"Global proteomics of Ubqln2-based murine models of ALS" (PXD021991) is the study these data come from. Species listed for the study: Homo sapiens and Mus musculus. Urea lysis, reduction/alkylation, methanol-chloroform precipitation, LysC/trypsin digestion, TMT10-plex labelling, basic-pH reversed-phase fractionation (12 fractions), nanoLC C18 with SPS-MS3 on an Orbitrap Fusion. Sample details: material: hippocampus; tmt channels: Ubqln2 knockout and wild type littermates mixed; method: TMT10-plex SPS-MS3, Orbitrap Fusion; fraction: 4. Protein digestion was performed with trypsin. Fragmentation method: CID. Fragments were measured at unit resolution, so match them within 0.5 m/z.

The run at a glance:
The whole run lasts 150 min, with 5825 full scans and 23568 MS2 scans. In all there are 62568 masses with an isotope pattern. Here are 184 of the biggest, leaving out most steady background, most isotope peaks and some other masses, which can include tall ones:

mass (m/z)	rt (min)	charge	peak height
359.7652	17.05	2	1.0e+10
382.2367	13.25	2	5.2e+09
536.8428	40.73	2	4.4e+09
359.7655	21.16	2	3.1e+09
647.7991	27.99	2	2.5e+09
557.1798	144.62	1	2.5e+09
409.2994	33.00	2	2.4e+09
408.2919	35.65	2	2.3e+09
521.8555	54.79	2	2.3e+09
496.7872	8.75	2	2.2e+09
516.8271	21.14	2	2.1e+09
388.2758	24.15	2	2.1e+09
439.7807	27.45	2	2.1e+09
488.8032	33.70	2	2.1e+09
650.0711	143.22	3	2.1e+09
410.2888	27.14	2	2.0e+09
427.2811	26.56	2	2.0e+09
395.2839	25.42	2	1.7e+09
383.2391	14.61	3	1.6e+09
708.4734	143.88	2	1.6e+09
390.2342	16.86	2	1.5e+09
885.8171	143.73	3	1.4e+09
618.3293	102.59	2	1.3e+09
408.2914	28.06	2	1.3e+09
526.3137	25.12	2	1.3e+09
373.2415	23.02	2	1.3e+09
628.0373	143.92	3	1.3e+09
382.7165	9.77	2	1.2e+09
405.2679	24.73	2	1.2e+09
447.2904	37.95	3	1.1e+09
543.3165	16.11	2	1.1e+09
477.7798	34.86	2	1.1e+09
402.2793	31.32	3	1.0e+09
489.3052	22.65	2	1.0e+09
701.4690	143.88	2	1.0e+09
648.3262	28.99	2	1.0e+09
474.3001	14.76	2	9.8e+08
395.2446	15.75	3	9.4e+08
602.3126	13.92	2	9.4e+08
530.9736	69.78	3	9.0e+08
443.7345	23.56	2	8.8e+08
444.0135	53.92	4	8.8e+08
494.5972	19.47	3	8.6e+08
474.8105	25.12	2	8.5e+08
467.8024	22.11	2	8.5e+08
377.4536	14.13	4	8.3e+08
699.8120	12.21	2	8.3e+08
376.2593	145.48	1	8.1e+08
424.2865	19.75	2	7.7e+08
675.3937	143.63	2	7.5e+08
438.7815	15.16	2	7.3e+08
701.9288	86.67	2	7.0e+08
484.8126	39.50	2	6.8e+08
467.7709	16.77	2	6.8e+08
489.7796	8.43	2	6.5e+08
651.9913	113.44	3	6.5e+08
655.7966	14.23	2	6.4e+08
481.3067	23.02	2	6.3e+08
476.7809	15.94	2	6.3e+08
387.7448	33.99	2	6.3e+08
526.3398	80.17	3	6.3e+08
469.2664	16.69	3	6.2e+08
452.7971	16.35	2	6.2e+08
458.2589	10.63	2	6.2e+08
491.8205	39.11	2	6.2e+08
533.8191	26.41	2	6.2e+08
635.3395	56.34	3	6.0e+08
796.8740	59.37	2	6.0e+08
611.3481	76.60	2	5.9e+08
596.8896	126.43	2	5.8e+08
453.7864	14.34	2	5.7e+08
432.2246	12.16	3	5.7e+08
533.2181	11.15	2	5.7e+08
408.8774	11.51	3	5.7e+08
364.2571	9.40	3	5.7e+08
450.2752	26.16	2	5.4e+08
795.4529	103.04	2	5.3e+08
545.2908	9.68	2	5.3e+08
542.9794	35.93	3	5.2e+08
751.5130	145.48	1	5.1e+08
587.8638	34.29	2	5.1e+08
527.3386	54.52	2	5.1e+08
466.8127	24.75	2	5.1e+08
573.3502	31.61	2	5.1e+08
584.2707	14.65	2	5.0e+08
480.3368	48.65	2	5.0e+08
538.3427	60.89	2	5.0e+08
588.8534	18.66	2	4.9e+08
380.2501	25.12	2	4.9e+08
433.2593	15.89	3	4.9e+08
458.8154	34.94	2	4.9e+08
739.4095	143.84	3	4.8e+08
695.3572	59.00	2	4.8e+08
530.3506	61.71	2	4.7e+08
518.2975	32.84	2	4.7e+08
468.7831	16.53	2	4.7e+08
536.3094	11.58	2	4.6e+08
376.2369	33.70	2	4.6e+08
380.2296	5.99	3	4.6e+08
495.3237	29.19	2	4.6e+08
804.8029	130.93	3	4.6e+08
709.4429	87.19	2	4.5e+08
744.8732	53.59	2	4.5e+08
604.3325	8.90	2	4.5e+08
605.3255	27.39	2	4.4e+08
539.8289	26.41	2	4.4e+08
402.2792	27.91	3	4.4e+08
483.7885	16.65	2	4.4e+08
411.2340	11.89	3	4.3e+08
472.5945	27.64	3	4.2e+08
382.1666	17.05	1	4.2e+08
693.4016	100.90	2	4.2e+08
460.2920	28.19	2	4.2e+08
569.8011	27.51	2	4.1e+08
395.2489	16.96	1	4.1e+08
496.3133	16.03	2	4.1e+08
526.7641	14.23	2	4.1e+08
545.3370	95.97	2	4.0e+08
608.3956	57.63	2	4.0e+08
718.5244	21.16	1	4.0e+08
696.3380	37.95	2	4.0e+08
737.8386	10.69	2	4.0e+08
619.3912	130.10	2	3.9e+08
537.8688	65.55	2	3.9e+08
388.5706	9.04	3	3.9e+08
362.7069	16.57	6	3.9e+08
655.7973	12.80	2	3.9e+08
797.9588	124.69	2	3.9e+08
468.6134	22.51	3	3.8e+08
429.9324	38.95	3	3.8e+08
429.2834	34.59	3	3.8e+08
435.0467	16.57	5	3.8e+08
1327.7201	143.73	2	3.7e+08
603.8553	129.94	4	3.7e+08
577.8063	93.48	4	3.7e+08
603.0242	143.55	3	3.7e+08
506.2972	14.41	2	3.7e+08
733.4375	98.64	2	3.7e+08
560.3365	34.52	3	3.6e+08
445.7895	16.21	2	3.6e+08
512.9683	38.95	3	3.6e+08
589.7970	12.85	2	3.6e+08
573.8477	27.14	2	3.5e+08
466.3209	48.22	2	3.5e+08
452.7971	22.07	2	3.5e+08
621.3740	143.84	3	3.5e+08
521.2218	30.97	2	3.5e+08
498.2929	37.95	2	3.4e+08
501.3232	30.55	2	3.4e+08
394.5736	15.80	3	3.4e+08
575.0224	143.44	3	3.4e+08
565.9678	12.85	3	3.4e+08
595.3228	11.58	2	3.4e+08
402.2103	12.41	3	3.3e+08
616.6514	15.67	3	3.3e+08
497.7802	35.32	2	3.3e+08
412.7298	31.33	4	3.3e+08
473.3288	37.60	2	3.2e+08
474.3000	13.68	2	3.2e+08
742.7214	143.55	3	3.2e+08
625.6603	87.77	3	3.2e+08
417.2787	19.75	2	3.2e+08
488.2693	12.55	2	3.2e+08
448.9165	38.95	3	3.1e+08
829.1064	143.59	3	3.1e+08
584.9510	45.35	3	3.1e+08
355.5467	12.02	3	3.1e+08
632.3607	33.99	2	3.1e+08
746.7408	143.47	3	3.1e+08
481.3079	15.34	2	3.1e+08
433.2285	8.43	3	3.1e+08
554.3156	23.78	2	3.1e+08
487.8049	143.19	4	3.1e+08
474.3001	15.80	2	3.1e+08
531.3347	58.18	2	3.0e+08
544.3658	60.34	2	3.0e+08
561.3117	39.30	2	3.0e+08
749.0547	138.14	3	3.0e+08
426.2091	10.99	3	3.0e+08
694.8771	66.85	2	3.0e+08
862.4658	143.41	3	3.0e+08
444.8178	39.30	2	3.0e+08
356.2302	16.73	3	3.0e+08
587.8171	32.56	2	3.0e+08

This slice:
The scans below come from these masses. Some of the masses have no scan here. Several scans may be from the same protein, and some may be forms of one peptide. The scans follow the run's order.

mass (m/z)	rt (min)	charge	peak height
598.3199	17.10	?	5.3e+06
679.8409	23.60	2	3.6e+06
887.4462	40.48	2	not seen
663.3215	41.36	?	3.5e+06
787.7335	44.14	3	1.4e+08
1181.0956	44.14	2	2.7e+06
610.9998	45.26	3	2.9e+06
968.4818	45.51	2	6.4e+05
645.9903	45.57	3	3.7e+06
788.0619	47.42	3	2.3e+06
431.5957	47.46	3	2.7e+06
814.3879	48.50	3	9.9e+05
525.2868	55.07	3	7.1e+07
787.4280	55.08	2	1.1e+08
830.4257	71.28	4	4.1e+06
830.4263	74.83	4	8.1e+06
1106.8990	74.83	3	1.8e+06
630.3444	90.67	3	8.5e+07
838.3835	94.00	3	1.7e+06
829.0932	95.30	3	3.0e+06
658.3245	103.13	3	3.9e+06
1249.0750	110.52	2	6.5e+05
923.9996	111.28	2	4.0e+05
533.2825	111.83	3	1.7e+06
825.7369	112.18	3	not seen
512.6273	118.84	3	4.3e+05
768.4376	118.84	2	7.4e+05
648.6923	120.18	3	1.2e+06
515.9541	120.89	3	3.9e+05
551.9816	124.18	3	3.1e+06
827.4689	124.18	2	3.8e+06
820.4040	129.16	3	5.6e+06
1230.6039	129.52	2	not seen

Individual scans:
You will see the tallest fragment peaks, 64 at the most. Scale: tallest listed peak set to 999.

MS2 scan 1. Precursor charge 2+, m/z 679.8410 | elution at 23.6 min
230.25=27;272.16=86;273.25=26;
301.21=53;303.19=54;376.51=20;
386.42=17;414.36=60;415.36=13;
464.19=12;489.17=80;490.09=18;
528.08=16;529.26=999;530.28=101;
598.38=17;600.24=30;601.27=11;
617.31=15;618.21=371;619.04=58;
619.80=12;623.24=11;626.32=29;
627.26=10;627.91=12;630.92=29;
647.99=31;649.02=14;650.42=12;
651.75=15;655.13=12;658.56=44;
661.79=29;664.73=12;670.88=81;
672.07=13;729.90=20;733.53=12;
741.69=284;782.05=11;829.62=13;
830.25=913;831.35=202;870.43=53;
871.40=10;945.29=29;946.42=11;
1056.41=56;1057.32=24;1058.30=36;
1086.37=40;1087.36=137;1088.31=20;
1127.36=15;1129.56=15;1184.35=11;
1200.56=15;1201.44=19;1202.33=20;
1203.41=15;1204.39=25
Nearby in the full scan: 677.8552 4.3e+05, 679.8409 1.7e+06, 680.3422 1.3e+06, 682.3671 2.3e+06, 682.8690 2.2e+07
Fragment matches:
303.19	y3
489.17	y5
618.21	y6
830.25	y8
945.29	y9
1058.30	y10
301.21	b1
414.36	b2
529.26	b3
626.32	b4
870.43	b6
1056.41	b8
600.24	y6-H2O
670.88	precursor-H2O++
415.36	b2 iso1
490.09	y5 iso1
530.28	b3 iso1
619.04	y6 iso1
627.26	b4 iso1
831.35	y8 iso1
871.40	b6 iso1
946.42	y9 iso1
1057.32	b8 iso1
Peptide: [+229.1629]-AIDPDEGEAGR - confident

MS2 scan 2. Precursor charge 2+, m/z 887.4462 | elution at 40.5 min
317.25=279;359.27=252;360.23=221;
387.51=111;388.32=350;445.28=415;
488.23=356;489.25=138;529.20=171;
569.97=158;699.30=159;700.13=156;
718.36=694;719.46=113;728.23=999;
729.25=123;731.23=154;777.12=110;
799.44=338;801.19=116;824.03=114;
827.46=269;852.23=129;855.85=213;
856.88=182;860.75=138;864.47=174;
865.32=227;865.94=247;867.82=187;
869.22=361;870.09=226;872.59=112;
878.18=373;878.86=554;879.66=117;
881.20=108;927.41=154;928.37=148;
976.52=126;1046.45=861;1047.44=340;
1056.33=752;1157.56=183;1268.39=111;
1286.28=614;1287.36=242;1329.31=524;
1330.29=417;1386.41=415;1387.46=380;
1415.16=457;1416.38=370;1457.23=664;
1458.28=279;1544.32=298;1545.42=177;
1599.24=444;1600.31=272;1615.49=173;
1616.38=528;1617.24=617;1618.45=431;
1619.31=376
Fragment matches:
359.27	y3
488.23	y4
718.36	y6
1046.45	y9
1329.31	y12
1386.41	y13
1457.23	y14
317.25	b1
388.32	b2
445.28	b3
728.23	b6
799.44	b7
927.41	b8
1056.33	b9
1157.56	b10
1286.28	b11
1268.39	b11-H2O
878.18	precursor-H2O++
489.25	y4 iso1
719.46	y6 iso1
729.25	b6 iso1
1047.44	y9 iso1
1287.36	b11 iso1
1330.29	y12 iso1
1387.46	y13 iso1
1458.28	y14 iso1
Peptide: [+229.1629]-SAGPGEAQETEELAR - confident

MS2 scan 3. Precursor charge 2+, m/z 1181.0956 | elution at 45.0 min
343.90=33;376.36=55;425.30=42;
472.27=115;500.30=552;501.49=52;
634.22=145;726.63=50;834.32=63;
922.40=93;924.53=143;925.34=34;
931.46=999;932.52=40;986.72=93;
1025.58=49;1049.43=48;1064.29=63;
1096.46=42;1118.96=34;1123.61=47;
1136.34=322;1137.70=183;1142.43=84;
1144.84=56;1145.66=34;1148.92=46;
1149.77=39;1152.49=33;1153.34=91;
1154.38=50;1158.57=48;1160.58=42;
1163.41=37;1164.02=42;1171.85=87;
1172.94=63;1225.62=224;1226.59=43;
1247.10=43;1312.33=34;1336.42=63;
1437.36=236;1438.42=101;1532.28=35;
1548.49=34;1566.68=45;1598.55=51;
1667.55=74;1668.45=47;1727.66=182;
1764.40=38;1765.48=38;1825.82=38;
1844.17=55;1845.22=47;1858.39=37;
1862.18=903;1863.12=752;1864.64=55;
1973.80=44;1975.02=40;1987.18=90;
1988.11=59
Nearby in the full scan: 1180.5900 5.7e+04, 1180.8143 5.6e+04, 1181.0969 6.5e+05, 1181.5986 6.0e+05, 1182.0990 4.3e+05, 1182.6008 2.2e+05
Fragment matches:
376.36	y1
634.22	y3
834.32	y5
1049.43	y7
1136.34	y8
1336.42	y10
1437.36	y11
1566.68	y12
1667.55	y13
1862.18	y15
931.46	y15++
500.30	b3
924.53	b7
1025.58	b8
1096.46	b9
1225.62	b10
1312.33	b11
1598.55	b14
1727.66	b15
1548.49	y12-H2O
922.40	y15-H2O++
472.27	a3
1171.85	precursor-H2O++
501.49	b3 iso1
925.34	b7 iso1
1226.59	b10 iso1
1438.42	y11 iso1
1668.45	y13 iso1
1863.12	y15 iso1
Peptide: [+229.1629]-AAQPPTETAESSQAEEEK[+229.1629] - confident

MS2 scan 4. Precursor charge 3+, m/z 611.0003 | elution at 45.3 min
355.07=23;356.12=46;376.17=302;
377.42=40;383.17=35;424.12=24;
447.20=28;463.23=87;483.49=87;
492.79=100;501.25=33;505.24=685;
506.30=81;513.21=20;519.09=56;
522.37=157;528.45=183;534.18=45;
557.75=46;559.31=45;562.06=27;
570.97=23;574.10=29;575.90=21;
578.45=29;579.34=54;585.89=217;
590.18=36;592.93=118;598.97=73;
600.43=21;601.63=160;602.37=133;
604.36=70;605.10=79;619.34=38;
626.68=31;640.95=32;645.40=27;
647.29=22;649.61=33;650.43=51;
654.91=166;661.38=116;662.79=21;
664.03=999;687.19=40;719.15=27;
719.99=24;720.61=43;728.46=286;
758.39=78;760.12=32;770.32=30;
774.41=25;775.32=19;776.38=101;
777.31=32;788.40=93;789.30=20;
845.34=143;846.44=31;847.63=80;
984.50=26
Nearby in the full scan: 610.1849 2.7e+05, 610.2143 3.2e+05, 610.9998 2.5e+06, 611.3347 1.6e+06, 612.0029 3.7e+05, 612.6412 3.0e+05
Fragment matches:
376.17	y1
505.24	y2
604.36	y3
661.38	y4
776.38	y5
522.37	y8++
557.75	y9++
602.37	b3
788.40	b5
984.50	b7
492.79	b7++
528.45	b8++
585.89	b9++
664.03	b11++
728.46	b12++
758.39	y5-H2O
770.32	b5-H2O
654.91	b11-H2O++
506.30	y2 iso1
777.31	y5 iso1
789.30	b5 iso1
Peptide: EK[+229.1629]DDAPVADGVEK[+229.1629] - confident

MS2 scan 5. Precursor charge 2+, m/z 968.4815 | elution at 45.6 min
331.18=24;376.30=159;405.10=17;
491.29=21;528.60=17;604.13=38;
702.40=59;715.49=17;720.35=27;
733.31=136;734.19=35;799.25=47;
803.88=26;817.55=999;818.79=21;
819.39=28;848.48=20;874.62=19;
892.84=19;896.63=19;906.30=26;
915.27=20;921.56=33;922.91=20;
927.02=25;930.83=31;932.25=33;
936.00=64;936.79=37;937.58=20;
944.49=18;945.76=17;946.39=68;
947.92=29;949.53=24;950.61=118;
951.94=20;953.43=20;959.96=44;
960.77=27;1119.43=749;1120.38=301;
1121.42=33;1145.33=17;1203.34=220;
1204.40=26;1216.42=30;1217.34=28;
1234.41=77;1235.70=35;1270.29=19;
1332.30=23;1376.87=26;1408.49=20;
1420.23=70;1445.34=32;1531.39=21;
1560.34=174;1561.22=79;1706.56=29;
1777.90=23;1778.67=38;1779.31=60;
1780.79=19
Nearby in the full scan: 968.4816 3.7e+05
Fragment matches:
376.30	y1
491.29	y2
604.13	y3
733.31	y4
1119.43	y8
1234.41	y9
331.18	b1
817.55	b6
1203.34	b10
1332.30	b11
1445.34	b12
1560.34	b13
1216.42	y9-H2O
799.25	b6-H2O
734.19	y4 iso1
1120.38	y8 iso1
1204.40	b10 iso1
1561.22	b13 iso1
Peptide: [+229.1629]-TGQGEDPSSDELDK[+229.1629] - confident

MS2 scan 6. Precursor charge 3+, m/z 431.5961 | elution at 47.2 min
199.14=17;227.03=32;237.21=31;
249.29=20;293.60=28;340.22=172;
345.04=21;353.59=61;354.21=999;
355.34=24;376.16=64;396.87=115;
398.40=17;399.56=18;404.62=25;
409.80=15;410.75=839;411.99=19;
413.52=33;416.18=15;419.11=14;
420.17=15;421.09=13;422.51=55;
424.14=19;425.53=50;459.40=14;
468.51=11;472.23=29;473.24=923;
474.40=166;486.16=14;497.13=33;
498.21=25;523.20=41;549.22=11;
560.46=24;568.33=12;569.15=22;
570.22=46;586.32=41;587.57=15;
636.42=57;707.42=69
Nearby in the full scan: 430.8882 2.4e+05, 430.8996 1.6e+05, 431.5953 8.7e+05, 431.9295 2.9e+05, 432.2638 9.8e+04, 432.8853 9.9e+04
Fragment matches:
376.16	y1
473.24	y2
586.32	y3
293.60	y3++
570.22	b4
707.42	b5
354.21	b5++
410.75	y5++ or b6++
474.40	y2 iso1
Peptide: [+229.1629]-N[+0.9840]GAPHLPK[+229.1629] - confident

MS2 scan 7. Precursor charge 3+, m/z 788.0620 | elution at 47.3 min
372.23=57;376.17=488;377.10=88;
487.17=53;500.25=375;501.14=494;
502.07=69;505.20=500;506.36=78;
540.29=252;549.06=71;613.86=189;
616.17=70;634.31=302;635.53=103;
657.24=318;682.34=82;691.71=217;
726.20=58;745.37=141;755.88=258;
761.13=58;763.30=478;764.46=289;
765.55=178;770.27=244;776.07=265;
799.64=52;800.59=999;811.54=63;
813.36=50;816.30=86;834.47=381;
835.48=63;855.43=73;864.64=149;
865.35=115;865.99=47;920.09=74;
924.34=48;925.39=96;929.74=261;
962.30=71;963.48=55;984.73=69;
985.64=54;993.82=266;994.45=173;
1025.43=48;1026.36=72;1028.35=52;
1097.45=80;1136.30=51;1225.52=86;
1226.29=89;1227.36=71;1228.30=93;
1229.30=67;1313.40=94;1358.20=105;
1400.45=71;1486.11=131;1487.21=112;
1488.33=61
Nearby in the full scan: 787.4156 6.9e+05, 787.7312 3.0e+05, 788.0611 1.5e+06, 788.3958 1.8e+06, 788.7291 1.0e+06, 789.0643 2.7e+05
Fragment matches:
376.17	y1
505.20	y2
634.31	y3
763.30	y4
962.30	y6
372.23	b2
501.14	b3
925.39	b7
1026.36	b8
1097.45	b9
613.86	b10++
657.24	b11++
1400.45	b12
800.59	b14++
864.64	b15++
929.74	b16++
993.82	b17++
487.17	y2-H2O
616.17	y3-H2O
745.37	y4-H2O
816.30	y5-H2O
540.29	b9-H2O++
691.71	b12-H2O++
755.88	b13-H2O++
834.47	y13++ or y5
377.10	y1 iso1
502.07	b3 iso1
506.36	y2 iso1
764.46	y4 iso1
963.48	y6 iso1
Peptide: [+229.1629]-AAQ[+0.9840]PPTETAESSQAEEEK[+229.1629] - likely

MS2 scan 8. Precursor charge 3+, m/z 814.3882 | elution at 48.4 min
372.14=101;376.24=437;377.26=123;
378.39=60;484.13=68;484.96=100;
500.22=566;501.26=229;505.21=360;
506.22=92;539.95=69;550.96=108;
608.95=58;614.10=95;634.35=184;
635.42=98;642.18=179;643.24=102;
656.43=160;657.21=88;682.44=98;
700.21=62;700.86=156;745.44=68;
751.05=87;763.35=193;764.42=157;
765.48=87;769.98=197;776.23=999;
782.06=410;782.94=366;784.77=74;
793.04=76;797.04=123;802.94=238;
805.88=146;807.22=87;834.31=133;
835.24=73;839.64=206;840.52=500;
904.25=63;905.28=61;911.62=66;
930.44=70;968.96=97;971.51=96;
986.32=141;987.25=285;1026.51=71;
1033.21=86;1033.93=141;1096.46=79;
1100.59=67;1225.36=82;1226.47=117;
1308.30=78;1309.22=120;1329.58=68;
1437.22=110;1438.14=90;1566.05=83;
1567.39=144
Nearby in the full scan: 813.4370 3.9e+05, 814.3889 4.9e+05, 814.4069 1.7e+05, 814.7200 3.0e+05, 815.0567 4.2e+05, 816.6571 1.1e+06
Compared with scan 3, this peptide measures about 79.97 Da heavier. Shared peaks include that scan's b3, b9, y1, y3 and y5. Shifted by that mass, divided by the ion's charge: scan 3's y15++ to 971.51.
Fragment matches:
376.24	y1
505.21	y2
634.35	y3
763.35	y4
834.31	y5
608.95	y8++
971.51	y15++
372.14	b2
500.22	b3
1096.46	b9
904.25	b15++
968.96	b16++
1033.93	b17++
745.44	y4-H2O
986.32	y16-H3PO4++
1026.51	y16-H2O++
539.95	b9-H2O++
782.06	precursor-H3PO4+++
377.26	y1 iso1
501.26	b3 iso1
506.22	y2 iso1
635.42	y3 iso1
835.24	y5 iso1
Peptide: [+229.1629]-AAQPPTETAESS[+79.9663]QAEEEK[+229.1629] - possible; or [+229.1629]-AAQPPTETAES[+79.9663]SQAEEEK[+229.1629] - unlikely
These differ only in where the modification sits.

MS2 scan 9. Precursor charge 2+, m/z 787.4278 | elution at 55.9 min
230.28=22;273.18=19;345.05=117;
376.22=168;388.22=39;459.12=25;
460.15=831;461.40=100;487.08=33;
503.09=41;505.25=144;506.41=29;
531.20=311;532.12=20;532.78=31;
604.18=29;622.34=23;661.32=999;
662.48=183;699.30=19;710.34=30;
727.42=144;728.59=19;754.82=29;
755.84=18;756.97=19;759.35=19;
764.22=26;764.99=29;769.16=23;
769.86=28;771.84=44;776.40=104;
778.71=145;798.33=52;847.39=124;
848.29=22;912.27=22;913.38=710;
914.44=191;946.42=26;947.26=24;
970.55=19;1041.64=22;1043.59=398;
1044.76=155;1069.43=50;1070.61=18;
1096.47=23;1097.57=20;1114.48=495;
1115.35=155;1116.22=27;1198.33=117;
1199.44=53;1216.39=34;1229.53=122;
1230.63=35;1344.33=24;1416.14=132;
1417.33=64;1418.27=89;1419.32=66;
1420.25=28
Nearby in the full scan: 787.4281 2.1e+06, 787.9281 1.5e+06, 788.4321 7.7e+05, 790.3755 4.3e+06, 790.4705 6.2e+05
Relative to scan 4, the neutral mass is about 257.14 Da lighter. The peaks in common include that scan's y1, y2, y3, y4 and y5. Moved by the same mass: scan 4's b3 to 345.05 (b1 here), b5 to 531.20 (b3 here), b7 to 727.42 (b5 here).
Fragment matches:
376.22	y1
505.25	y2
604.18	y3
661.32	y4
776.40	y5
847.39	y6
946.42	y7
1043.59	y8
1114.48	y9
1229.53	y10
345.05	b1
460.15	b2
531.20	b3
727.42	b5
798.33	b6
913.38	b7
1069.43	b9
759.35	y5-NH3
1096.47	y9-H2O
503.09	a3
506.41	y2 iso1
532.12	b3 iso1
662.48	y4 iso1
728.59	b5 iso1
848.29	y6 iso1
914.44	b7 iso1
1044.76	y8 iso1
1070.61	b9 iso1
1115.35	y9 iso1
1230.63	y10 iso1
Peptide: [+229.1629]-DDAPVADGVEK[+229.1629] - confident

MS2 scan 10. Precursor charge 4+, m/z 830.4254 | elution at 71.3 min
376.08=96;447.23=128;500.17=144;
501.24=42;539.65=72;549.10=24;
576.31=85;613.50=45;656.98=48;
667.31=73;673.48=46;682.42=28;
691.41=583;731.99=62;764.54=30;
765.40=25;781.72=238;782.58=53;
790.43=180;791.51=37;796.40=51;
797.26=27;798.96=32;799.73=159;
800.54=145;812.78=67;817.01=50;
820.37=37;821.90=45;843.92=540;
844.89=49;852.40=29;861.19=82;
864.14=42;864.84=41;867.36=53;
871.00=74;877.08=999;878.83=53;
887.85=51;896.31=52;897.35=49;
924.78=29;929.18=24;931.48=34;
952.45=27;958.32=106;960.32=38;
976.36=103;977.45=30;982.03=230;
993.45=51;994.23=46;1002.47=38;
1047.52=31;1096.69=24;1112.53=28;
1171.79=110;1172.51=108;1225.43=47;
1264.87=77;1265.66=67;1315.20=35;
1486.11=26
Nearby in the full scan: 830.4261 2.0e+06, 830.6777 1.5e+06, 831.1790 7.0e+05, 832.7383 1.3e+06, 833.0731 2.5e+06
Against scan 3, this peptide measures about 957.50 Da heavier. Recurring here: scan 3's b3, b10 and y1.
Fragment matches:
376.08	y1
447.23	y2
576.31	y3
691.41	y4
790.43	y5
976.36	y7
667.31	y8++
731.99	y9++
796.40	y10++
960.32	y13++
1047.52	y15++
500.17	b3
1225.43	b10
799.73	b14++
993.45	b17++
1171.79	b18++
958.32	y7-H2O
861.19	y6 or y11++
501.24	b3 iso1
791.51	y5 iso1
977.45	y7 iso1
Peptide: [+229.1629]-AAQPPTETAESSQAEEEK[+229.1629]DAVDEAK[+229.1629] - confident

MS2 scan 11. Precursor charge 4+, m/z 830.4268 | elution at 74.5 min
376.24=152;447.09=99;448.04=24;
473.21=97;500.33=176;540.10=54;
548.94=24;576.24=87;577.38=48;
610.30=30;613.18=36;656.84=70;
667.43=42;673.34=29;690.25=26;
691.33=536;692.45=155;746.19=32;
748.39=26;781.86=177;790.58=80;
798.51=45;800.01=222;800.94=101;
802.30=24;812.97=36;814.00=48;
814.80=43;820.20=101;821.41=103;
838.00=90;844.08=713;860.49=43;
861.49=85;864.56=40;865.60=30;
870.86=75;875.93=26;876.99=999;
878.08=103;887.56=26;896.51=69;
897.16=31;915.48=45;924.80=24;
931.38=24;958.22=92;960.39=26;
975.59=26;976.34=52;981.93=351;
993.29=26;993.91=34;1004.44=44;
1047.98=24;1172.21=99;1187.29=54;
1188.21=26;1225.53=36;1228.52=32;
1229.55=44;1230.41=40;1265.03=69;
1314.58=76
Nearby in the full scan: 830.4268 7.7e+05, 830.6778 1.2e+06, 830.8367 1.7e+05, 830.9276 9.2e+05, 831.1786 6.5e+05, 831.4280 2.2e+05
Same precursor as scan 10, but 3 min later. The peaks in common include scan 10's b18++, y1, y2, y3, y4, y5, y7 and y13++.
Fragment matches:
376.24	y1
447.09	y2
576.24	y3
691.33	y4
790.58	y5
861.49	y6
976.34	y7
960.39	y13++
500.33	b3
1225.53	b10
800.01	b14++
864.56	b15++
1172.21	b18++
1229.55	b19++
1314.58	b21++
673.34	y4-H2O
448.04	y2 iso1
692.45	y4 iso1
Peptide: [+229.1629]-AAQPPTETAESSQAEEEK[+229.1629]DAVDEAK[+229.1629] - confident

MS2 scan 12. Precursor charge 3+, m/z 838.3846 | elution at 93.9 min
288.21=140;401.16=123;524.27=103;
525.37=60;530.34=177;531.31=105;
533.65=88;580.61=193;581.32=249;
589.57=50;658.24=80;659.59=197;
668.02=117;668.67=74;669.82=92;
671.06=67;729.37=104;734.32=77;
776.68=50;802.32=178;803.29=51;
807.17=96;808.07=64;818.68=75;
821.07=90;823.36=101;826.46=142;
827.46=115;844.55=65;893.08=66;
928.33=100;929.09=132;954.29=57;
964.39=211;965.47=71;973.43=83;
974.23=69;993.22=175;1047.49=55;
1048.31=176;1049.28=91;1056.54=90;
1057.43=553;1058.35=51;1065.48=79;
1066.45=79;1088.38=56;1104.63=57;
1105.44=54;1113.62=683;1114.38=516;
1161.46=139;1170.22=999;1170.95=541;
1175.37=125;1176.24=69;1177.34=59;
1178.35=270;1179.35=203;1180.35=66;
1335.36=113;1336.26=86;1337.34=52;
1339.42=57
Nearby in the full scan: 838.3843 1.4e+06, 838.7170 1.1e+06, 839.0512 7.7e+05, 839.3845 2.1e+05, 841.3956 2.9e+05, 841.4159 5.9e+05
Fragment matches:
288.21	y2
401.16	y3
530.34	y4
658.24	y5
729.37	y6
973.43	y8
1088.38	y9
1175.37	y10
1335.36	y11
668.02	y11++
734.32	b4
964.39	b6
1065.48	b7
1178.35	b8
669.82	b9++
893.08	b13++
928.33	b14++
1057.43	b16++
1113.62	b17++
1170.22	b18++
1047.49	b7-H2O
826.46	b12-H2O++ or y7-H2O
965.47	b6 iso1
1176.24	y10 iso1
1179.35	b8 iso1
1336.26	y11 iso1
Peptide: [+229.1629]-NNM[+15.9949]ETETLC[+57.0215]SDEDAQELLR - confident

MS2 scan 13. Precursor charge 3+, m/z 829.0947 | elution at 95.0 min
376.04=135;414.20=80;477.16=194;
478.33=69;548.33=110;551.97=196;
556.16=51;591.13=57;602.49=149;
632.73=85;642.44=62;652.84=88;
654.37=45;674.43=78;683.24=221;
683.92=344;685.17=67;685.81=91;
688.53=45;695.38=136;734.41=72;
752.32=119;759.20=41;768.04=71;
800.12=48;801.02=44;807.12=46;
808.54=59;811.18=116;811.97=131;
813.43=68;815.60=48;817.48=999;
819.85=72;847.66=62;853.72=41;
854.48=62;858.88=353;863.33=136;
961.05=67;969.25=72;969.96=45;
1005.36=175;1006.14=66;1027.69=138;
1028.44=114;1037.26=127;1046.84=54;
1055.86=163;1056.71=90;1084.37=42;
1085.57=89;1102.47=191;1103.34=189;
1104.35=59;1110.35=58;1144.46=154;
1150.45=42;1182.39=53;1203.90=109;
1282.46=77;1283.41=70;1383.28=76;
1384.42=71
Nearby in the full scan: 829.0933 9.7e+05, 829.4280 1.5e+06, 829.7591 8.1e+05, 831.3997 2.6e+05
Fragment matches:
376.04	y1
477.16	y2
548.33	y3
863.33	y6
1005.36	y8
1102.47	y9
551.97	y9++
602.49	y10++
652.84	y11++
688.53	y12++
759.20	y14++
414.20	b4
752.32	b8
1110.35	b12
591.13	b13++
1282.46	b14
811.97	b18++
969.25	b21++
1055.86	b23++
1084.37	y9-H2O
632.73	b14-H2O++
683.24	b15-H2O++
858.88	y16-NH3++ or y16-H2O++
478.33	y2 iso1
1283.41	b14 iso1
Peptide: QADVPAAVTDAAATTPAAEDAATK[+229.1629] - confident

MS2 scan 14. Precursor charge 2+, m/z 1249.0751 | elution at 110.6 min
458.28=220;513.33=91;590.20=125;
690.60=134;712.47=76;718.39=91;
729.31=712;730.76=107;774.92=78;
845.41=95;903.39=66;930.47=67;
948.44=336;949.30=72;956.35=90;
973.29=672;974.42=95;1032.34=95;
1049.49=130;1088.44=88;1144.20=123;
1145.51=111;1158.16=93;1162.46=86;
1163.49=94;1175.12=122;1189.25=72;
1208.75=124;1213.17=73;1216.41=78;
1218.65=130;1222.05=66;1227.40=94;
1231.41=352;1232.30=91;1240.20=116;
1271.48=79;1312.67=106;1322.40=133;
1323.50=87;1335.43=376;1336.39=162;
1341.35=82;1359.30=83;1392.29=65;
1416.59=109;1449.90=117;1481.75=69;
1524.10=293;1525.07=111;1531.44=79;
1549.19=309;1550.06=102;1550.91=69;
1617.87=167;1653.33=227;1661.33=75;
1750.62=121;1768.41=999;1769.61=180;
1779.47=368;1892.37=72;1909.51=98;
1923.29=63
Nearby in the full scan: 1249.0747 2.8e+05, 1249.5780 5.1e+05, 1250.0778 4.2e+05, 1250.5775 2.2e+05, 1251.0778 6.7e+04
Compared with scan 12, this peptide measures about 16.00 Da lighter. Recurring here: scan 12's y6, y8, y9 and y11. Moved by the same mass: scan 12's b4 to 718.39, b6 to 948.44, b7 to 1049.49, b8 to 1162.46.
Fragment matches:
729.31	y6
973.29	y8
1088.44	y9
1335.43	y11
1779.47	y15
458.28	b2
718.39	b4
948.44	b6
1049.49	b7
1162.46	b8
1322.40	b9
1653.33	b12
1768.41	b13
956.35	y8-NH3
1531.44	y13-H2O
930.47	b6-H2O
1032.34	b7-NH3
1144.20	b8-H2O
1145.51	b8-NH3
1392.29	b10-NH3
1750.62	b13-H2O
1240.20	precursor-H2O++
949.30	b6 iso1
974.42	y8 iso1
1323.50	b9 iso1
1336.39	y11 iso1
1769.61	b13 iso1
Peptide: [+229.1629]-NNMETETLC[+57.0215]SDEDAQELLR - confident

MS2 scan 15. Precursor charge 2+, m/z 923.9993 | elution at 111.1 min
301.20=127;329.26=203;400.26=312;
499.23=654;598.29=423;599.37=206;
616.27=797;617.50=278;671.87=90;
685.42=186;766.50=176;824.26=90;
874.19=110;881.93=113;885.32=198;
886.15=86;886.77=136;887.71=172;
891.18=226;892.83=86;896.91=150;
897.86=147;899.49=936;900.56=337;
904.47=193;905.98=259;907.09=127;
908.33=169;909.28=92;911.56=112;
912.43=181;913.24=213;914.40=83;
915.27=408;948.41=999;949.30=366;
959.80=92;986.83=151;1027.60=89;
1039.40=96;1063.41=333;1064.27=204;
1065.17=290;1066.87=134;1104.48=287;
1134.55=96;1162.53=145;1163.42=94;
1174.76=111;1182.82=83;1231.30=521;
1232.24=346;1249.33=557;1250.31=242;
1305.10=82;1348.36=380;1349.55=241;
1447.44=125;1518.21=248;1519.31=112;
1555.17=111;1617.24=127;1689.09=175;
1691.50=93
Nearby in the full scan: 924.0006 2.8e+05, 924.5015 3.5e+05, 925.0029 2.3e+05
Fragment matches:
616.27	y6
891.18	y8
948.41	y9
1063.41	y10
1162.53	y11
1249.33	y12
1348.36	y13
1447.44	y14
329.26	b1
400.26	b2
499.23	b3
598.29	b4
685.42	b5
899.49	b7
1231.30	b10
766.50	b6-H2O
301.20	a1
915.27	precursor-H2O++
599.37	b4 iso1
900.56	b7 iso1
949.30	y9 iso1
1064.27	y10 iso1
1163.42	y11 iso1
1232.24	b10 iso1
1250.31	y12 iso1
1349.55	y13 iso1
Peptide: [+229.1629]-VAVVSVDGC[+57.0215]DTGVALR - confident

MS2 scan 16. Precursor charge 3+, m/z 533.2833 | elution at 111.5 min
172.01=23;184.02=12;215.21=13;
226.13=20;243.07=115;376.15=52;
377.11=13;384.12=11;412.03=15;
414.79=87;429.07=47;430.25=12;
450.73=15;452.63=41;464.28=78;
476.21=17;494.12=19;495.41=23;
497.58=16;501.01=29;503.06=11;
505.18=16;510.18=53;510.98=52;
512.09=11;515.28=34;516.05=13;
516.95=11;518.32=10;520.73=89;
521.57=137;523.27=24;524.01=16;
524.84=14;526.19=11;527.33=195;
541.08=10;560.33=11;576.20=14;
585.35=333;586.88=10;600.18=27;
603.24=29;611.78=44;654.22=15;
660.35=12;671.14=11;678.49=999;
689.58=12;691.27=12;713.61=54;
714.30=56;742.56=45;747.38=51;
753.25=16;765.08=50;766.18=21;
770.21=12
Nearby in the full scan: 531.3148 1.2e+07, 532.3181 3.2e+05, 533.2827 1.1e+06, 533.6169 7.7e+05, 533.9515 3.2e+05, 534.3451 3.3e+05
Fragment matches:
376.15	y1
414.79	y4++
464.28	y5++
520.73	y6++
585.35	y7++
678.49	y8++
742.56	y10++
172.01	b2
243.07	b3
429.07	b4
611.78	b10++
527.33	precursor-H2O+++
377.11	y1 iso1
430.25	b4 iso1
Peptide: NGAWEIVHWEK[+229.1629] - confident

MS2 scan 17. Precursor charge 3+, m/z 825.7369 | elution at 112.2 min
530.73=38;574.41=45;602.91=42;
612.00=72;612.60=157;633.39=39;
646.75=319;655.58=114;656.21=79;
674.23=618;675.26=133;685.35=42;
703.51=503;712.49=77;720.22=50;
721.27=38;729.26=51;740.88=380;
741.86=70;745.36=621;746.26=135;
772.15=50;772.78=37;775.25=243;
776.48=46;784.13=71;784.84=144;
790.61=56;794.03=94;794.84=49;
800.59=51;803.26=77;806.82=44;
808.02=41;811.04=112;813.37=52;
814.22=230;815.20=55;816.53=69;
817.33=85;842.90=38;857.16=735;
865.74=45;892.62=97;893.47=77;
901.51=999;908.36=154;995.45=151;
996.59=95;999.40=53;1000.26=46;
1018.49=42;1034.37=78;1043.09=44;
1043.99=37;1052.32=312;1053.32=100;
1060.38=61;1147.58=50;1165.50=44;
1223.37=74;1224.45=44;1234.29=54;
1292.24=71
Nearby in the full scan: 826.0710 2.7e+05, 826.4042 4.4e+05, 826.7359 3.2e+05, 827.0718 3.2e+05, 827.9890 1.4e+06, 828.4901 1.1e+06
Fragment matches:
674.23	y6
745.36	y7
908.36	y8
995.45	y9
1052.32	y10
1165.50	y11
720.22	b4
817.33	b5
1060.38	b7
740.88	b11++
784.84	b12++
901.51	b14++
999.40	b16++
656.21	y6-H2O
703.51	b10-H2O++
775.25	b12-H2O++
857.16	b13-H2O++
892.62	b14-H2O++
675.26	y6 iso1
746.26	y7 iso1
996.59	y9 iso1
1053.32	y10 iso1
Peptide: [+229.1629]-TLM[+15.9949]EPDQYSLGSYAPVSESR - confident

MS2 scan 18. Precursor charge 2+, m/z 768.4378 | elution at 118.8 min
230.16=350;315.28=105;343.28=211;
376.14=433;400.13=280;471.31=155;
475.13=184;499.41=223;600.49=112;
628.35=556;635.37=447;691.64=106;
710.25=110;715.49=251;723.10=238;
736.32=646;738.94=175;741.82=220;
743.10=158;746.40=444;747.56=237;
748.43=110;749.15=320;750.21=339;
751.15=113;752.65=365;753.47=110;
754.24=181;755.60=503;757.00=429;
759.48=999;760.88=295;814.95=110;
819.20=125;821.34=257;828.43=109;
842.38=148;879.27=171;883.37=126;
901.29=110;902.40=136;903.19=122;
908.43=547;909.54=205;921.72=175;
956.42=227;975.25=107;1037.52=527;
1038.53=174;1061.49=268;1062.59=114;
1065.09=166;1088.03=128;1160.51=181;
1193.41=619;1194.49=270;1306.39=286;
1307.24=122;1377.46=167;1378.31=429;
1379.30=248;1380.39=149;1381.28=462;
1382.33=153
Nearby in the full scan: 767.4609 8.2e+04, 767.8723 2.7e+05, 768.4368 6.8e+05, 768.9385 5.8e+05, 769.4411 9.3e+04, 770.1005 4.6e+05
Fragment matches:
376.14	y1
475.13	y2
635.37	y3
821.34	y4
908.43	y5
1037.52	y6
1193.41	y8
343.28	b1
400.13	b2
499.41	b3
628.35	b4
715.49	b5
901.29	b6
1061.49	b7
1160.51	b8
883.37	b6-H2O
315.28	a1
471.31	a3
759.48	precursor-H2O++
909.54	y5 iso1
1038.53	y6 iso1
1062.59	b7 iso1
1194.49	y8 iso1
Peptide: [+229.1629]-LGVESWC[+57.0215]VK[+229.1629] - confident

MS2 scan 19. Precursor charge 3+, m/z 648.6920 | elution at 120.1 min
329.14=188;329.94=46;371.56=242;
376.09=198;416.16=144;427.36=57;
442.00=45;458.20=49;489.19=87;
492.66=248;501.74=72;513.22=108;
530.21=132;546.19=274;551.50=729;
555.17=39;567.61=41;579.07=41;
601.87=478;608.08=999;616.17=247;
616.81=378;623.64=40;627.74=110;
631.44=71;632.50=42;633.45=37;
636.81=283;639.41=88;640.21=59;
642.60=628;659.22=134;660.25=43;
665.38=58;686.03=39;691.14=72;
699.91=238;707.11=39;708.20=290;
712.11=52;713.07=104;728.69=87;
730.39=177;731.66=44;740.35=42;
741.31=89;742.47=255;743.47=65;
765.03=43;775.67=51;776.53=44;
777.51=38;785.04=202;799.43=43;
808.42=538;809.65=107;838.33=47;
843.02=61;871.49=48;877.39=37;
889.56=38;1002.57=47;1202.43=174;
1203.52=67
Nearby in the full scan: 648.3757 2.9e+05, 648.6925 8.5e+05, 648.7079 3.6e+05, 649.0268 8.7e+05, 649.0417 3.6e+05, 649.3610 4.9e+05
Fragment matches:
329.14	y3
416.16	y4
530.21	y5
659.22	y6
730.39	y7
686.03	y13++
889.56	b7
1002.57	b8
501.74	b8++
551.50	b9++
608.08	b10++
708.20	b12++
765.03	b13++
808.42	b14++
513.22	y5-NH3
741.31	y14-H2O++
871.49	b7-H2O
492.66	b8-H2O++
799.43	b14-H2O++
642.60	precursor-H2O+++
660.25	y6 iso1
Peptide: [+229.1629]-GSAEITTLVLAENSPGR - confident

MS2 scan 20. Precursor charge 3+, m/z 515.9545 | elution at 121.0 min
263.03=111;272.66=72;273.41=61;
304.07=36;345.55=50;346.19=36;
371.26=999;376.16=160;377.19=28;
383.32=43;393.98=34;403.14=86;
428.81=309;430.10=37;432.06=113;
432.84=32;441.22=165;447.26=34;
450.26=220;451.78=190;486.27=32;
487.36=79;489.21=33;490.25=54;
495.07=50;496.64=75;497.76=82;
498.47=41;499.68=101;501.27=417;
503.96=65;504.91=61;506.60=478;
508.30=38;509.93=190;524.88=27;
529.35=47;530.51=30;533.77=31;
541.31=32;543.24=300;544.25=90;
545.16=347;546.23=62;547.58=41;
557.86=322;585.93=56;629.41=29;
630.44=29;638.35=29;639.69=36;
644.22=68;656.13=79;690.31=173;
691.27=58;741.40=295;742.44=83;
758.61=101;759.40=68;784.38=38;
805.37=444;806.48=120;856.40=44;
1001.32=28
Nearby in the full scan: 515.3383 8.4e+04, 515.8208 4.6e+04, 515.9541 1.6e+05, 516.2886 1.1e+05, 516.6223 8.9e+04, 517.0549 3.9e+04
Fragment matches:
304.07	y2
432.06	y3
545.16	y4
644.22	y5
741.40	y6
371.26	y6++
856.40	y7
428.81	y7++
430.10	b2
543.24	b3
690.31	b4
805.37	b5
403.14	b5++
451.78	b6++
501.27	b7++
557.86	b8++
509.93	precursor-H2O+++
544.25	b3 iso1
546.23	y4 iso1
691.27	b4 iso1
742.44	y6 iso1
806.48	b5 iso1
Peptide: [+229.1629]-AELFDPVIQER - confident

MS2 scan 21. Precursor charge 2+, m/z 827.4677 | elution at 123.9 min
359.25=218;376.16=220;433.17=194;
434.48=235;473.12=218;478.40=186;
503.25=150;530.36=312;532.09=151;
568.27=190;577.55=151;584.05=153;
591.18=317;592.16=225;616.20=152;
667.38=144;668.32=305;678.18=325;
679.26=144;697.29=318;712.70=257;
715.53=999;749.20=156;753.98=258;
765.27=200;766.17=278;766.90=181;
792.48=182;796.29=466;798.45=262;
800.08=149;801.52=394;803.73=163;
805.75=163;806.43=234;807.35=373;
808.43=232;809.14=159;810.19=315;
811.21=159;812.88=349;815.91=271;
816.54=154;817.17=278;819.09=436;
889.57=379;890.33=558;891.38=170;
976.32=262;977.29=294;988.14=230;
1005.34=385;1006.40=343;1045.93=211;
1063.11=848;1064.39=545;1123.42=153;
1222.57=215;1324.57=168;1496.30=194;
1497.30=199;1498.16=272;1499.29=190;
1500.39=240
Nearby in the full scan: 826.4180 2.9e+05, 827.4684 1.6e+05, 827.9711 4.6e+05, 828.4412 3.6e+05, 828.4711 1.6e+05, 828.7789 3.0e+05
Fragment matches:
376.16	y1
433.17	y2
976.32	y7
591.18	b3
678.18	b4
765.27	b5
532.09	y3 or y8++
819.09	precursor-NH3++
679.26	b4 iso1
Peptide: [+229.1629]-TFLSSPMEVGK[+229.1629] - confident

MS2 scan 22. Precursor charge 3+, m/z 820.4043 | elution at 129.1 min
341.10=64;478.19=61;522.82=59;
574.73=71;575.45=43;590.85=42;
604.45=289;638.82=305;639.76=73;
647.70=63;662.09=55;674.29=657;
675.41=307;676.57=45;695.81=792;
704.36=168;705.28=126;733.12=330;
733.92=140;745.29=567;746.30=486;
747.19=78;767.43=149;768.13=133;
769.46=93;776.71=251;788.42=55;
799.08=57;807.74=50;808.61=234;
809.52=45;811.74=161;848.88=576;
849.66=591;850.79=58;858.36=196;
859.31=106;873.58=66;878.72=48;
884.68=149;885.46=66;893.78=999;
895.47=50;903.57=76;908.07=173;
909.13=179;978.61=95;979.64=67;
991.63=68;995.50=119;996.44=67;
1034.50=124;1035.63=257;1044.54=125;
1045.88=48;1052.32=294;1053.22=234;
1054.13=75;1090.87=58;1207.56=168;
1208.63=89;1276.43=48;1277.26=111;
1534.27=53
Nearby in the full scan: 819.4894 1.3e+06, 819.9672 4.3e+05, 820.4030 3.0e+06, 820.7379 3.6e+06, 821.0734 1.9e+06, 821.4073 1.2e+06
Compared with scan 17, this peptide measures about 16.00 Da lighter. Shared peaks include that scan's y6, y7, y9 and y10. Moved by the same mass, divided by the ion's charge: that scan's b4 to 704.36, b7 to 1044.54, b11++ to 733.12, b12++ to 776.71, b14++ to 893.78.
Fragment matches:
478.19	y4
674.29	y6
745.29	y7
995.50	y9
1052.32	y10
704.36	b4
1044.54	b7
1207.56	b8
604.45	b8++
733.12	b11++
776.71	b12++
858.36	b13++
893.78	b14++
991.63	b16++
767.43	b12-H2O++
848.88	b13-H2O++
675.41	y6 iso1
996.44	y9 iso1
1053.22	y10 iso1
1208.63	b8 iso1
Peptide: [+229.1629]-TLMEPDQYSLGSYAPVSESR - confident

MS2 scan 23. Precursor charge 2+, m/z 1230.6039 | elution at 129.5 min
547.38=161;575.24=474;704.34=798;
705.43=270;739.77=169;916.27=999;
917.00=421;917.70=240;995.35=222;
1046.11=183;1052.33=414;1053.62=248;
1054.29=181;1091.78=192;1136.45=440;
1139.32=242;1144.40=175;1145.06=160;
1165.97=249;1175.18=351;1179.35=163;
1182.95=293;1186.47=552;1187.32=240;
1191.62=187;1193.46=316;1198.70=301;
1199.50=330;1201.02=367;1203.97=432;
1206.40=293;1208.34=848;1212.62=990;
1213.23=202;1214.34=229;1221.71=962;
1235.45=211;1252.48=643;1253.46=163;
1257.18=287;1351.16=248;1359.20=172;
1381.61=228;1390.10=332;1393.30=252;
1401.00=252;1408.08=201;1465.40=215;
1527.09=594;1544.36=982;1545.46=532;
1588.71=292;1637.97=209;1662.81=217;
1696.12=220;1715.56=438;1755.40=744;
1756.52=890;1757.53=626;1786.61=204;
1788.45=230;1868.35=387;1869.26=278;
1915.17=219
Fragment matches:
995.35	y9
1052.33	y10
1252.48	y12
1755.40	y16
575.24	b3
704.34	b4
916.27	b6
1235.45	y12-NH3
547.38	a3
1179.35	a8
705.43	b4 iso1
1253.46	y12 iso1
1756.52	y16 iso1
Peptide: [+229.1629]-TLMEPDQYSLGSYAPVSESR as its M+1 isotope - likely; or [+229.1629]-TLMEPDQ[+0.9840]YSLGSYAPVSESR - unlikely
Either deamidation, or the instrument picked a heavier isotope.

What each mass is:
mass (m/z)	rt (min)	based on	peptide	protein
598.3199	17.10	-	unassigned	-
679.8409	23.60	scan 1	[+229.1629]-AIDPDEGEAGR	Celsr2
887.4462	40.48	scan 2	[+229.1629]-SAGPGEAQETEELAR	Celsr2
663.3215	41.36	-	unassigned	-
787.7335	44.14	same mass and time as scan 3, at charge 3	[+229.1629]-AAQPPTETAESSQAEEEK[+229.1629]	Gap43
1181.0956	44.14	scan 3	[+229.1629]-AAQPPTETAESSQAEEEK[+229.1629]	Gap43
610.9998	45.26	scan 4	EK[+229.1629]DDAPVADGVEK[+229.1629]	Gap43
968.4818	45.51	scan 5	[+229.1629]-TGQGEDPSSDELDK[+229.1629]	Ufl1
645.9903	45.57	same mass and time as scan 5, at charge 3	[+229.1629]-TGQGEDPSSDELDK[+229.1629]	Ufl1
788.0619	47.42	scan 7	[+229.1629]-AAQ[+0.9840]PPTETAESSQAEEEK[+229.1629] (uncertain)	Gap43, if the peptide is right
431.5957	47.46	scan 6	[+229.1629]-N[+0.9840]GAPHLPK[+229.1629]	Rapgef2
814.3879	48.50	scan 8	[+229.1629]-AAQPPTETAESS[+79.9663]QAEEEK[+229.1629] (site uncertain)	Gap43
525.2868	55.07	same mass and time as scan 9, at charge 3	[+229.1629]-DDAPVADGVEK[+229.1629]	Gap43
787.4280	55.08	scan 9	[+229.1629]-DDAPVADGVEK[+229.1629]	Gap43
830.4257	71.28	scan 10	[+229.1629]-AAQPPTETAESSQAEEEK[+229.1629]DAVDEAK[+229.1629]	Gap43
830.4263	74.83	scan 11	[+229.1629]-AAQPPTETAESSQAEEEK[+229.1629]DAVDEAK[+229.1629]	Gap43
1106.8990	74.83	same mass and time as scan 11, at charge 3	[+229.1629]-AAQPPTETAESSQAEEEK[+229.1629]DAVDEAK[+229.1629]	Gap43
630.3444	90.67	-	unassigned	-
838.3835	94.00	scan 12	[+229.1629]-NNM[+15.9949]ETETLC[+57.0215]SDEDAQELLR	Rapgef2
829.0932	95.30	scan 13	QADVPAAVTDAAATTPAAEDAATK[+229.1629]	Gap43
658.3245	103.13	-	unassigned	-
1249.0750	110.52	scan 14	[+229.1629]-NNMETETLC[+57.0215]SDEDAQELLR	Rapgef2
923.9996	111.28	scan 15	[+229.1629]-VAVVSVDGC[+57.0215]DTGVALR	Celsr2
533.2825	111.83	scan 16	NGAWEIVHWEK[+229.1629]	Atp8a1
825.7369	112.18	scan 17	[+229.1629]-TLM[+15.9949]EPDQYSLGSYAPVSESR	Rapgef2
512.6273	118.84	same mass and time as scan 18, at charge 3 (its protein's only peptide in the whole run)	[+229.1629]-LGVESWC[+57.0215]VK[+229.1629]	PTAR1 (rests on one peptide)
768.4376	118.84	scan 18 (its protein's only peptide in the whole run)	[+229.1629]-LGVESWC[+57.0215]VK[+229.1629]	PTAR1 (rests on one peptide)
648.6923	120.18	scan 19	[+229.1629]-GSAEITTLVLAENSPGR	Smchd1
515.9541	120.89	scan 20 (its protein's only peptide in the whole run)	[+229.1629]-AELFDPVIQER	Ckmt1 (rests on one peptide)
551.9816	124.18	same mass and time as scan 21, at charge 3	[+229.1629]-TFLSSPMEVGK[+229.1629]	Rapgef2
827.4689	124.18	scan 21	[+229.1629]-TFLSSPMEVGK[+229.1629]	Rapgef2
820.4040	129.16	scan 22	[+229.1629]-TLMEPDQYSLGSYAPVSESR	Rapgef2
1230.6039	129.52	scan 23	[+229.1629]-TLMEPDQYSLGSYAPVSESR as its M+1 isotope (uncertain)	Rapgef2

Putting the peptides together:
- Scans 1, 2 and 15: 3 peptides of Cadherin EGF LAG seven-pass G-type receptor 2 (Celsr2, Q9R0M0). These scans cover residues 205-215, 1479-1494 and 2218-2232 of its 2919 residues.
- Scans 3, 4, 8, 9, 10, 11 and 13: 5 peptides of Neuromodulin (Gap43, P06837). These scans cover residues 68-80 and 158-206 of its 227 residues. Scan 7 may belong here too.
- Scans 6, 12, 14, 17, 21, 22 and 23: 4 peptides of Rap guanine nucleotide exchange factor 2 (Rapgef2, Q8CHG7). These scans cover residues 304-314, 483-490, 689-707 and 1192-1211 of its 1496 residues.